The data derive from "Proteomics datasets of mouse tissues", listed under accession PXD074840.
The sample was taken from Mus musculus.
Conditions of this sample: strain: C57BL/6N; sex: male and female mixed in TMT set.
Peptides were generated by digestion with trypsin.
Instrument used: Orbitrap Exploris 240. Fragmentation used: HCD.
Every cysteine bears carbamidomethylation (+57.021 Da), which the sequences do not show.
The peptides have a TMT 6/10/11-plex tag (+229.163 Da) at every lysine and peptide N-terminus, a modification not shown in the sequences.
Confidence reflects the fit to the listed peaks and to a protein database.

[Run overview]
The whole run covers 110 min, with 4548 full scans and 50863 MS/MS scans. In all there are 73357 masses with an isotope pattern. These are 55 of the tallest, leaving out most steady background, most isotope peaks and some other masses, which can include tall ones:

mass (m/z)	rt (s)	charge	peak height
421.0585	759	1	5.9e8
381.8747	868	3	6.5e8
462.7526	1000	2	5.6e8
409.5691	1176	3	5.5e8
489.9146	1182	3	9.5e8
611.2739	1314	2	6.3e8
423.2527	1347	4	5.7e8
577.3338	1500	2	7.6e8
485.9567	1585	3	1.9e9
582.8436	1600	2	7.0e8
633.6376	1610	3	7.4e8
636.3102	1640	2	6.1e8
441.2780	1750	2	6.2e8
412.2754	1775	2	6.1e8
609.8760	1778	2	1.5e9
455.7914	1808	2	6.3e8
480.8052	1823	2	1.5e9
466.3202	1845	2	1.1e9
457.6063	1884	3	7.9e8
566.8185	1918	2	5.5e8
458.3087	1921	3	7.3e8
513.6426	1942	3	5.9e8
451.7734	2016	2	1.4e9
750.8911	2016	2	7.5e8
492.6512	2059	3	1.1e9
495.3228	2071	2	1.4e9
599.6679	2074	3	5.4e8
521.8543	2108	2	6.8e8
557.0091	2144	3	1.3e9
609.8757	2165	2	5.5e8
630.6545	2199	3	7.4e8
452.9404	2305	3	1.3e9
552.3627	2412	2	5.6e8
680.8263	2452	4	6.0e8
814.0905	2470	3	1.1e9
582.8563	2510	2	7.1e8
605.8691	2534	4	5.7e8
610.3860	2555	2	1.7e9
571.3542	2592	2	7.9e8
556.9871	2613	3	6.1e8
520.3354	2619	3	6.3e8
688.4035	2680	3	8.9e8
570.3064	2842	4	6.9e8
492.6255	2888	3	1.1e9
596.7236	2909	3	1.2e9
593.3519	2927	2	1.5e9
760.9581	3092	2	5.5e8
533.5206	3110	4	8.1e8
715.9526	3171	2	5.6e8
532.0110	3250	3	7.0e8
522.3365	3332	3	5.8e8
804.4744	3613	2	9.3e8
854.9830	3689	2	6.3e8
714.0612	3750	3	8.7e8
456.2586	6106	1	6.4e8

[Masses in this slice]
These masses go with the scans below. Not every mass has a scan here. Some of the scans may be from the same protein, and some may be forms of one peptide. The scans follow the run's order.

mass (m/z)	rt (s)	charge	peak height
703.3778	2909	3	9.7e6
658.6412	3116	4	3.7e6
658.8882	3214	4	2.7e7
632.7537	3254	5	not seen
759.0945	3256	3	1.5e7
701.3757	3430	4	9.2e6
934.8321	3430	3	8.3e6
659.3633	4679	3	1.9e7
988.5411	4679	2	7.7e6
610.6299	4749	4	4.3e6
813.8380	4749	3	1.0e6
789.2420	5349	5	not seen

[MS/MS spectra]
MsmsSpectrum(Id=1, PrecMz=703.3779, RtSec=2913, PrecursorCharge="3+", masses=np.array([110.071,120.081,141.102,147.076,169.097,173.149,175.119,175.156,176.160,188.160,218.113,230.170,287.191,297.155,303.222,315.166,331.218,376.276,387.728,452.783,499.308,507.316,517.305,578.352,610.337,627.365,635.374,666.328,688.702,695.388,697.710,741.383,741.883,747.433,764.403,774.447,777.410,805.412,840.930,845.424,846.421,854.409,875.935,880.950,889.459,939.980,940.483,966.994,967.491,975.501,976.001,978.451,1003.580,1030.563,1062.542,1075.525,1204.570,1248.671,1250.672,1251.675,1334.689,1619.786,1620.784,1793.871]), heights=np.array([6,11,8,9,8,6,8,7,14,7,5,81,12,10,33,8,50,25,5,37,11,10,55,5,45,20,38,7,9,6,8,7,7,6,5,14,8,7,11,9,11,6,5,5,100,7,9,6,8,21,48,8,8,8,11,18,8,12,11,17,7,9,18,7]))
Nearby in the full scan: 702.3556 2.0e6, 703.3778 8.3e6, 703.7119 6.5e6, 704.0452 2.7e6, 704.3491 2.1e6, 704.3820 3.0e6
What each peak is:
- 889.459: b6
- 230.170: cleaved tag
- 517.305: y7^2
- 331.218: b1
- 610.337: y9^2
- 635.374: y4
- 452.783: y6^2
- 303.222: a1
- 376.276: y1
- 627.365: b4
- 1075.525: b8
- 499.308: b3
- 120.081: imm(F)
- 840.930: y13^2
- 507.316: y2
- 297.155: internal-PAQ
- 169.097: internal-PA
- 1204.570: b9
- 141.102: internal-PA-CO
- 805.412: y12^2
- 741.883: y11^2+i
- 741.383: y11^2
- 1334.689: y10
- 578.352: y3
- 880.950: y14-NH3^2
- 387.728: y5-NH3^2
Best match: TPAQFDADELRGAMK
Assignment confidence: 0.99

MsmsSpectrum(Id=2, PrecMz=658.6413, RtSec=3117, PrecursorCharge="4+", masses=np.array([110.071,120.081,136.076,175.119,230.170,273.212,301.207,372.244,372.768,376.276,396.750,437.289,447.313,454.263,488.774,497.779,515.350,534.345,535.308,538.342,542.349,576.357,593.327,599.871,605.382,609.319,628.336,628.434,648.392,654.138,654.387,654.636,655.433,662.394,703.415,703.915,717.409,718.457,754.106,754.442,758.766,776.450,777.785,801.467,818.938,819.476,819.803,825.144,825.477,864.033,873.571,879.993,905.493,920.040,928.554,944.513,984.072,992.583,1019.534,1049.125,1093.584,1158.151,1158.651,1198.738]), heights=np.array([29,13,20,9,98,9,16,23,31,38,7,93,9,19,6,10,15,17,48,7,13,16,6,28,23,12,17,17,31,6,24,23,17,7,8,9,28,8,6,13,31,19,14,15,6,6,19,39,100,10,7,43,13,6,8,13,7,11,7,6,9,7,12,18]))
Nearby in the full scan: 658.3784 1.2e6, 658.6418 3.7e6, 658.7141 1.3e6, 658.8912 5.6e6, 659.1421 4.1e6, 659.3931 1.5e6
What each peak is:
- 230.170: cleaved tag
- 437.289: y5^2
- 535.308: b3
- 879.993: b12^2
- 376.276: y1
- 372.768: y4^2
- 648.392: b4
- 717.409: b9^2
- 599.871: y8^2
- 654.387: precursor-NH3^4
- 654.636: precursor-NH3^4+i
- 372.244: b2
- 136.076: imm(Y)
- 776.450: b5
- 1198.738: y8
- 628.434: y3-NH3
- 301.207: b1
- 576.357: y11^3
- 515.350: y2-NH3
- 777.785: y16^3
- 944.513: b13^2
- 905.493: b6
- 754.442: y15^3+i
- 992.583: y13^2
- 864.033: y11^2
- 273.212: a1
- 928.554: y12^2
- 1019.534: b7
- 984.072: y13-NH3^2
- 538.342: y10^3
- 873.571: y5
- 1049.125: y14^2
- 754.106: y15^3
- 654.138: precursor-H2O^4
- 920.040: y12-NH3^2
Best match: AAYLQENGKPLDEVLRK
Assignment confidence: 0.99

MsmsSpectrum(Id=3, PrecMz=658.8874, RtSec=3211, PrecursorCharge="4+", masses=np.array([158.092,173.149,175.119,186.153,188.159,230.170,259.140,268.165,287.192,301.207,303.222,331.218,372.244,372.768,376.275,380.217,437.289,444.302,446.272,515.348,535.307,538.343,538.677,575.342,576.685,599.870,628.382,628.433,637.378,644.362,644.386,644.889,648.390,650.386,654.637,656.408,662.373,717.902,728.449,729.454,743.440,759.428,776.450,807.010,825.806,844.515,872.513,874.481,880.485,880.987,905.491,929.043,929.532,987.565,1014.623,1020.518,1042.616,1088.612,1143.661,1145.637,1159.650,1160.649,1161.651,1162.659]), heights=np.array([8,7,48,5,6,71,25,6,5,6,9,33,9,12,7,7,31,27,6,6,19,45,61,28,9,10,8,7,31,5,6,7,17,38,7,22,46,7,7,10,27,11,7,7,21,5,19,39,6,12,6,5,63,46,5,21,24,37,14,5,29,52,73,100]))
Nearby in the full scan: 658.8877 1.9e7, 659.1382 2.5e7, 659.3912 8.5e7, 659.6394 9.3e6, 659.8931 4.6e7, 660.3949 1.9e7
Against scan 2, this peptide measures about 0.98 Da heavier. Shared peaks include that scan's b4, b5, b6, y1, y4^2, y5^2, y8^2 and y10^3. Shifted by that mass, divided by the ion's charge: scan 2's b7 to 1020.518, b9^2 to 717.902, b12^2 to 880.485, y11^3 to 576.685, y12^2 to 929.043.
What each peak is:
- 230.170: cleaved tag
- 538.677: y10^3+i
- 538.343: y10^3
- 437.289: y5^2
- 1020.518: b7
- 535.307: b3
- 648.390: b4
- 880.987: b12^2+i
- 372.768: y4^2
- 759.428: b5-NH3
- 599.870: y8^2
- 372.244: b2
- 576.685: y11^3
- 628.433: y3-NH3
- 717.902: b9^2
- 776.450: b5
- 807.010: y10^2
- 376.275: y1
- 880.485: b12^2
- 905.491: b6
- 301.207: b1
- 515.348: y2-NH3
- 929.043: y12^2
Best match: AAYLQEN(+0.98)GKPLDEVLRK
Assignment confidence: 0.98

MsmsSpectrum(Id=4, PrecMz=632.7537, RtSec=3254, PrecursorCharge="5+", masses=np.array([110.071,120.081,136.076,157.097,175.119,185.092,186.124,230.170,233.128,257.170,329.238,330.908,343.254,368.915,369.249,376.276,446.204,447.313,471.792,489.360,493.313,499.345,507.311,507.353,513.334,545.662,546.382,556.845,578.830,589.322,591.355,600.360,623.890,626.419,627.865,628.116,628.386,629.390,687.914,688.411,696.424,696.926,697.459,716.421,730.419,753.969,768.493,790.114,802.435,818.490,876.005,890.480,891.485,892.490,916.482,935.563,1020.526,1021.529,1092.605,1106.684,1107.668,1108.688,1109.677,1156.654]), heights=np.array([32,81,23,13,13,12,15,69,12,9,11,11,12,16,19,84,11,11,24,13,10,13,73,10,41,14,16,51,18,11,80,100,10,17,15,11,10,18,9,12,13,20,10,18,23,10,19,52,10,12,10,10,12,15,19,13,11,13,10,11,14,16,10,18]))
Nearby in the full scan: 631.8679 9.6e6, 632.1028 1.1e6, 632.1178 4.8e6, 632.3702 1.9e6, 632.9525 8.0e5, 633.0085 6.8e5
What each peak is:
- 600.360: b9^2
- 376.276: y1
- 120.081: imm(F)
- 591.355: b9-H2O^2
- 507.311: b7^2
- 230.170: cleaved tag
- 556.845: b8^2
- 513.334: y2
- 110.071: imm(H)
- 471.792: b6^2
- 136.076: imm(Y)
- 730.419: b11^2
- 768.493: y5
- 578.830: y9^2
- 1156.654: y9
- 626.419: y3
- 157.097: internal-SP-CO
- 185.092: internal-SP
- 446.204: internal-PSFN
- 697.459: y4
- 802.435: y13^2
- 257.170: y2^2
Best match: KGGPGSAVSPYPSFNVSSDVAALHK
Assignment confidence: 0.99

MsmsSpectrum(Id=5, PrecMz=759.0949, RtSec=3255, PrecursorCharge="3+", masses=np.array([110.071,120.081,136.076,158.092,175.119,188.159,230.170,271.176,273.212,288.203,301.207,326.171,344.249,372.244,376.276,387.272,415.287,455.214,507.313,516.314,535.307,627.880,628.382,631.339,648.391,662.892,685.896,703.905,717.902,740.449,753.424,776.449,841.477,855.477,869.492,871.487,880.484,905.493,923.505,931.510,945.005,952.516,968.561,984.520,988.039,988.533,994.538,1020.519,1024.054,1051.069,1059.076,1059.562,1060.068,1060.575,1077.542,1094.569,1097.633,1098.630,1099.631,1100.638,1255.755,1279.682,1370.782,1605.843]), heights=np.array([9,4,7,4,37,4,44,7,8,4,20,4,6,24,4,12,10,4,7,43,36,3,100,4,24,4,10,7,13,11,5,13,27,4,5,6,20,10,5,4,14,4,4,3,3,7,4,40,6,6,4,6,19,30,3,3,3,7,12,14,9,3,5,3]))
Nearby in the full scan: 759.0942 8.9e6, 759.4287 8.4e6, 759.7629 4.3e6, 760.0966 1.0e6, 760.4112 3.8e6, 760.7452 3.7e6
Against scan 3, this peptide measures about 357.26 Da lighter. The peaks in common include scan 3's b2, b3, b4, b5, b6, b7, b9^2 and b12^2. Shifted by that mass, divided by the ion's charge: scan 3's y10^2 to 628.382 (y9^2 here).
What each peak is:
- 628.382: y9^2
- 230.170: cleaved tag
- 516.314: y4
- 1020.519: b7
- 175.119: y1
- 535.307: b3
- 841.477: y7
- 372.244: b2
- 648.391: b4
- 301.207: b1
- 880.484: b12^2
- 945.005: b13^2
- 717.902: b9^2
- 776.449: b5
- 387.272: y3
- 905.493: b6
- 685.896: y10^2
- 415.287: internal-GK
- 1255.755: y9
- 273.212: a1
- 271.176: y2-NH3
- 988.533: y15^2+i
- 136.076: imm(Y)
- 507.313: a3
- 871.487: b12-H2O^2
- 344.249: a2
- 753.424: precursor-NH3^3
- 1370.782: y10
- 158.092: y1-NH3
- 994.538: b14^2
- 326.171: internal-PLD
- 455.214: internal-PLDE
- 952.516: y14^2
- 288.203: y2
- 631.339: y5
- 988.039: y15^2
- 1077.542: b8
Best match: AAYLQEN(+0.98)GKPLDEVLR
Assignment confidence: 0.99

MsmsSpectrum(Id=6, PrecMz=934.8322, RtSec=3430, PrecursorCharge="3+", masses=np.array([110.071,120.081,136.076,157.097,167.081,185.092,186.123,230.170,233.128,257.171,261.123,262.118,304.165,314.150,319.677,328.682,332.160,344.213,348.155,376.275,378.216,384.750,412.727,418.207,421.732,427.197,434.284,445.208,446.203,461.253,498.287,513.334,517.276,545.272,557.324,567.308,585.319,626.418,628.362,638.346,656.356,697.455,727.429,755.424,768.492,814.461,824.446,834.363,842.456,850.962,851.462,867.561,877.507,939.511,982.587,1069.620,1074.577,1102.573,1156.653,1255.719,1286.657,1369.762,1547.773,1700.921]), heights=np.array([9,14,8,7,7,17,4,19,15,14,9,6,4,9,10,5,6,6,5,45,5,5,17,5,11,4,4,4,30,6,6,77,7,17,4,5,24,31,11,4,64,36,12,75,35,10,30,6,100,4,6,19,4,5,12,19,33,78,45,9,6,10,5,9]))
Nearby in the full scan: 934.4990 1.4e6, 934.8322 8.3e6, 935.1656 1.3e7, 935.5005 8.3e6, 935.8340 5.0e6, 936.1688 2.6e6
Relative to scan 4, the neutral mass is about 357.26 Da lighter. Recurring here: that scan's y1, y2, y2^2, y3, y4, y5 and y9.
What each peak is:
- 842.456: b8
- 1102.573: b10
- 513.334: y2
- 755.424: b7
- 656.356: b6
- 376.275: y1
- 1156.653: y9
- 697.455: y4
- 768.492: y5
- 1074.577: a10
- 626.418: y3
- 446.203: internal-PSFN
- 824.446: b8-H2O
- 585.319: b5
- 230.170: cleaved tag
- 1069.620: y8
- 867.561: y6
- 545.272: internal-PSFNV
- 185.092: internal-SP
- 233.128: internal-PY-CO
- 257.171: y2^2
- 120.081: imm(F)
- 727.429: a7
- 982.587: y7
- 628.362: y10^2
- 1369.762: y11
- 814.461: a8
- 1255.719: y10
- 110.071: imm(H)
- 314.150: internal-PSF-H2O
- 261.123: internal-PY
- 1700.921: y14
- 136.076: imm(Y)
- 157.097: internal-SP-CO
- 167.081: internal-SP-H2O
- 344.213: b2
- 851.462: y14^2+i
- 332.160: internal-PSF
- 262.118: internal-FN
- 1286.657: b12
- 498.287: b4
- 348.155: internal-SPY
- 567.308: b5-H2O
- 384.750: y5^2
- 939.511: b9
- 1547.773: b14
- 557.324: a5
- 434.284: y6^2
- 638.346: b6-H2O
- 850.962: y14^2
- 445.208: internal-SPYP
Best match: GGPGSAVSPYPSFNVSSDVAALHK
Assignment confidence: 0.99

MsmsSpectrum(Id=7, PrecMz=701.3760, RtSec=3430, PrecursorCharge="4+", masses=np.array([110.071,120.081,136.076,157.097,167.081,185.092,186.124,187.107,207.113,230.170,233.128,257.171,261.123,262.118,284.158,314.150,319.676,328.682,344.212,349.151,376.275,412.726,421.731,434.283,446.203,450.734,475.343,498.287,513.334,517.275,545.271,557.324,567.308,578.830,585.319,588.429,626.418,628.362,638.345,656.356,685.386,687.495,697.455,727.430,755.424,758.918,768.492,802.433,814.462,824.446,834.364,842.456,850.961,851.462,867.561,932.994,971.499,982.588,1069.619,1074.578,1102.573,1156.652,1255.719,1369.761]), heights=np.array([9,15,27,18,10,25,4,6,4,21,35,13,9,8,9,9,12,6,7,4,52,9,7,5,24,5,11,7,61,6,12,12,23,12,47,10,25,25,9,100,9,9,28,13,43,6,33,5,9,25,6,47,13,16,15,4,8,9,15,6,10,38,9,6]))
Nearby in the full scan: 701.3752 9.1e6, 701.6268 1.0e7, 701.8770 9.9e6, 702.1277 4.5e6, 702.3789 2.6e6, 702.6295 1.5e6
The same neutral mass as scan 6, in a different charge state and at about the same time. Recurring here: scan 6's y6^2, y7, y8, y9, y10, y10^2, y11 and y14^2.
What each peak is:
- 656.356: b6
- 513.334: y2
- 376.275: y1
- 585.319: b5
- 842.456: b8
- 755.424: b7
- 1156.652: y9
- 233.128: internal-PY-CO
- 768.492: y5
- 697.455: y4
- 136.076: imm(Y)
- 626.418: y3
- 185.092: internal-SP
- 824.446: b8-H2O
- 628.362: y10^2
- 446.203: internal-PSFN
- 567.308: b5-H2O
- 230.170: cleaved tag
- 157.097: internal-SP-CO
- 851.462: y14^2+i
- 867.561: y6
- 1069.619: y8
- 120.081: imm(F)
- 257.171: y2^2
- 850.961: y14^2
- 727.430: a7
- 545.271: internal-PSFNV
- 578.830: y9^2
- 557.324: a5
- 167.081: internal-SP-H2O
- 1102.573: b10
- 685.386: y11^2
- 284.158: internal-VSP
- 261.123: internal-PY
- 982.588: y7
- 1255.719: y10
- 814.462: a8
- 638.345: b6-H2O
- 110.071: imm(H)
- 262.118: internal-FN
- 498.287: b4
- 344.212: b2
- 1369.761: y11
- 1074.578: a10
- 187.107: internal-VS
- 758.918: y12^2
- 802.433: y13^2
- 434.283: y6^2
- 349.151: internal-SFN
Best match: GGPGSAVSPYPSFNVSSDVAALHK
Assignment confidence: 0.99

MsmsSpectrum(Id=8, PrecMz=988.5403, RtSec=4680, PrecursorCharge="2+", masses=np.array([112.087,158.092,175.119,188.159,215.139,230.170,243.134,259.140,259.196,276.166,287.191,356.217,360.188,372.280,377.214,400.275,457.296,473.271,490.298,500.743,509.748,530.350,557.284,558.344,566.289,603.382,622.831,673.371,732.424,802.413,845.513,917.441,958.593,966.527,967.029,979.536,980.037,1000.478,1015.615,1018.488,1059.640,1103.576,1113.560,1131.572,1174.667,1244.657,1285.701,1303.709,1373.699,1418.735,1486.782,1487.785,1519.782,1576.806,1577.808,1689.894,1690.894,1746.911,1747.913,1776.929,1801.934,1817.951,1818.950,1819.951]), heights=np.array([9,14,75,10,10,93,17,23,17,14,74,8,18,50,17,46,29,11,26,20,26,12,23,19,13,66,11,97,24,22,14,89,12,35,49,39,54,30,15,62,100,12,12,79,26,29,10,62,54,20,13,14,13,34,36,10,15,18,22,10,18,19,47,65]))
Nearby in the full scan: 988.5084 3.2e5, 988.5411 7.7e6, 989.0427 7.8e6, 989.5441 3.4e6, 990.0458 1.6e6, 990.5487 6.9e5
What each peak is:
- 1059.640: y9
- 673.371: b5
- 230.170: cleaved tag
- 917.441: b7
- 1131.572: b9
- 175.119: y1
- 287.191: b1
- 603.382: y5
- 1303.709: y11
- 1018.488: b8
- 1373.699: b11
- 980.037: precursor-H2O^2+i
- 372.280: a2
- 400.275: b2
- 979.536: precursor-H2O^2
- 1577.808: y14+i
- 1576.806: y14
- 1000.478: b8-H2O
- 1244.657: b10
- 457.296: b3
- 490.298: y4
- 1174.667: y10
- 732.424: y6
- 259.140: y2-NH3
- 802.413: b6
- 1418.735: y12
- 558.344: b4
- 360.188: y3-NH3
- 259.196: a1
- 243.134: internal-IE
- 377.214: y3
- 1690.894: y15+i
- 276.166: y2
- 1487.785: b12+i
- 845.513: y7
- 158.092: y1-NH3
- 1519.782: y13
- 1486.782: b12
- 1113.560: b9-H2O
- 958.593: y8
- 530.350: a4
- 1103.576: a9
- 473.271: y4-NH3
- 215.139: internal-TL
- 1285.701: y11-H2O
- 1689.894: y15
- 112.087: imm(R-NH3)
- 356.217: internal-LIE
Best match: GLGTDEDTLIEILTTR
Assignment confidence: 0.99

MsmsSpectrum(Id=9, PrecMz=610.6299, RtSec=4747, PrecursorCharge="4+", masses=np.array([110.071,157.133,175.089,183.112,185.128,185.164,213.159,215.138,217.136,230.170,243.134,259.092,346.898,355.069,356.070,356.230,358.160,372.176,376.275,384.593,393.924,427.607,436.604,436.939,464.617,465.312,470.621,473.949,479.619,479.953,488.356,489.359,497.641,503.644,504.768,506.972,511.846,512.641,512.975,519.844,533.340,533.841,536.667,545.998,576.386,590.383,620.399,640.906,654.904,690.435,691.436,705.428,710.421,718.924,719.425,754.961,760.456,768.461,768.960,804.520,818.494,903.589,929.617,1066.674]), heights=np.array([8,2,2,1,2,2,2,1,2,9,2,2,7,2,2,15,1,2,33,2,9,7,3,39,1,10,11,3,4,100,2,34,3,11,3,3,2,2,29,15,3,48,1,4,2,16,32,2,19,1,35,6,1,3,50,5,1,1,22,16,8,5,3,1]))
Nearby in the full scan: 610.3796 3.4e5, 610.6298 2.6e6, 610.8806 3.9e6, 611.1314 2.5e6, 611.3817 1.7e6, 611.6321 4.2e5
What each peak is:
- 479.953: b9^3
- 719.425: b9^2
- 533.841: b6^2
- 436.939: b8^3
- 691.436: y4
- 489.359: y2
- 376.275: y1
- 620.399: y3
- 512.975: b10^3
- 768.960: b10^2
- 654.904: b8^2
- 804.520: y5
- 590.383: b7^2
- 356.230: b6^3
- 465.312: b5^2
- 393.924: b7^3
- 230.170: cleaved tag
- 818.494: b11^2
- 110.071: imm(H)
- 903.589: y6
- 545.998: b11^3
- 929.617: b5
- 185.128: internal-AL
- 213.159: internal-VL
- 157.133: internal-AL-CO
- 259.092: internal-EE
- 185.164: internal-VL-CO
- 243.134: internal-LE
- 372.176: internal-LEE
- 710.421: b9-H2O^2
- 358.160: internal-EEV
- 1066.674: b6
- 215.138: internal-LT
Best match: KALTGHLEEVVLAMLK
Assignment confidence: 0.99

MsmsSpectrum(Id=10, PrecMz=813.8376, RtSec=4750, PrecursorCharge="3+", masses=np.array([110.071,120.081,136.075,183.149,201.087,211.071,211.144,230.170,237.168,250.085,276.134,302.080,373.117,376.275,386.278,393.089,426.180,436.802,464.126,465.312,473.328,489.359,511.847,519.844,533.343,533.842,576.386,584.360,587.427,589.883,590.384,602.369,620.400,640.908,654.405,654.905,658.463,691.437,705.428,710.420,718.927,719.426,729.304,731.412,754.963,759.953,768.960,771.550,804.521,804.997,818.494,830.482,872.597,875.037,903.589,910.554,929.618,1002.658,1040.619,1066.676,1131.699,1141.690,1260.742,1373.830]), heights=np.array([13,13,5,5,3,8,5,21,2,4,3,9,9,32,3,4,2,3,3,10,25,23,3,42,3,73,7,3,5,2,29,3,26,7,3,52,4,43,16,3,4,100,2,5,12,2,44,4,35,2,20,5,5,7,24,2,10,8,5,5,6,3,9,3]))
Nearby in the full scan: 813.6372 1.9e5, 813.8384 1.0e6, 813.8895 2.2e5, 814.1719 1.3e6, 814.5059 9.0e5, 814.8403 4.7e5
The same neutral mass as scan 9, in a different charge state and at about the same time. The peaks in common include that scan's b10^2, b11^2, y1, y2, y3, y4, y5 and y6.
What each peak is:
- 719.426: b9^2
- 533.842: b6^2
- 654.905: b8^2
- 768.960: b10^2
- 691.437: y4
- 804.521: y5
- 376.275: y1
- 590.384: b7^2
- 620.400: y3
- 903.589: y6
- 489.359: y2
- 230.170: cleaved tag
- 818.494: b11^2
- 110.071: imm(H)
- 465.312: b5^2
- 929.618: b5
- 1260.742: y9
- 1002.658: y7
- 875.037: b12^2
- 1131.699: y8
- 587.427: b1
- 1066.676: b6
- 872.597: b4
- 771.550: b3
- 658.463: b2
- 1373.830: y10
- 386.278: b3^2
- 436.802: b4^2
- 710.420: b9-H2O^2
- 759.953: b10-H2O^2
- 910.554: b13^2
Best match: KALTGHLEEVVLAMLK
Assignment confidence: 0.99

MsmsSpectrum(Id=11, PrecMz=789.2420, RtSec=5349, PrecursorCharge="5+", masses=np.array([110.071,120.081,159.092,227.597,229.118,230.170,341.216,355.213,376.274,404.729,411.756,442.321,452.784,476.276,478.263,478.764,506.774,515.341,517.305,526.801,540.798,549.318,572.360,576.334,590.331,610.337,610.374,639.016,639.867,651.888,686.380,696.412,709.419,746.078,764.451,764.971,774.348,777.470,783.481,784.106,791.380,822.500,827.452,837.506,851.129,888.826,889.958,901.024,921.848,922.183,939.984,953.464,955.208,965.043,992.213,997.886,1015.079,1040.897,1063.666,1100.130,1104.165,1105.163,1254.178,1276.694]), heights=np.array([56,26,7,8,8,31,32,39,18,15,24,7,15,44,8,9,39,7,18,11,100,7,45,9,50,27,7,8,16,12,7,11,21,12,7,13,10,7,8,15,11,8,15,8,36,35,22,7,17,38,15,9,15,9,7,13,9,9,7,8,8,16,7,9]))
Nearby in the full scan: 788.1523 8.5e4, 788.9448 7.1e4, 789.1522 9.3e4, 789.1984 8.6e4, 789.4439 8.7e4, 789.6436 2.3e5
Against scan 1, the neutral mass is about 1834.06 Da heavier. The peaks in common include scan 1's y1, y6^2, y7^2 and y9^2.
What each peak is:
- 540.798: b8^2
- 110.071: imm(H)
- 590.331: b9^2
- 572.360: b4
- 476.276: b7^2
- 355.213: b5^2
- 922.183: y21^3+i
- 851.129: y19^3
- 888.826: y20^3
- 230.170: cleaved tag
- 610.337: y9^2
- 120.081: imm(F)
- 411.756: b6^2
- 709.419: b5
- 517.305: y7^2
- 376.274: y1
- 921.848: y21^3
- 639.867: b10^2
- 827.452: y18^3
- 939.984: y15^2
- 452.784: y6^2
- 997.886: y23^3
- 746.078: y16^3
- 696.412: b11^2
- 1040.897: y24^3
- 822.500: b6
- 229.118: internal-EV
- 686.380: y27^5
- 515.341: b3
Best match: ALTGHLEEVVLAMLKTPAQFDADELRGAMK
Assignment confidence: 0.99

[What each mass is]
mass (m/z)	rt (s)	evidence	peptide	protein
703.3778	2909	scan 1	TPAQFDADELRGAMK	Anxa1
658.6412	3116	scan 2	AAYLQENGKPLDEVLRK	Anxa1
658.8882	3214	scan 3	AAYLQEN(+0.98)GKPLDEVLRK	Anxa1
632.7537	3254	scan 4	KGGPGSAVSPYPSFNVSSDVAALHK	Anxa1
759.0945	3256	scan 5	AAYLQEN(+0.98)GKPLDEVLR	Anxa1
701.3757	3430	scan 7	GGPGSAVSPYPSFNVSSDVAALHK	Anxa1
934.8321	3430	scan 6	GGPGSAVSPYPSFNVSSDVAALHK	Anxa1
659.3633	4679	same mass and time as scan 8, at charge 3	GLGTDEDTLIEILTTR	Anxa1
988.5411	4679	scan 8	GLGTDEDTLIEILTTR	Anxa1
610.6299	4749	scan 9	KALTGHLEEVVLAMLK	Anxa1
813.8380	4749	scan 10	KALTGHLEEVVLAMLK	Anxa1
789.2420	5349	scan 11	ALTGHLEEVVLAMLKTPAQFDADELRGAMK	Anxa1

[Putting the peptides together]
- Scans 1, 2, 3, 4, 5, 6, 7, 8, 9, 10 and 11: 8 peptides of Annexin A1 (Anxa1, P10107). These scans cover residues 29-53 and 82-144 of its 346 residues.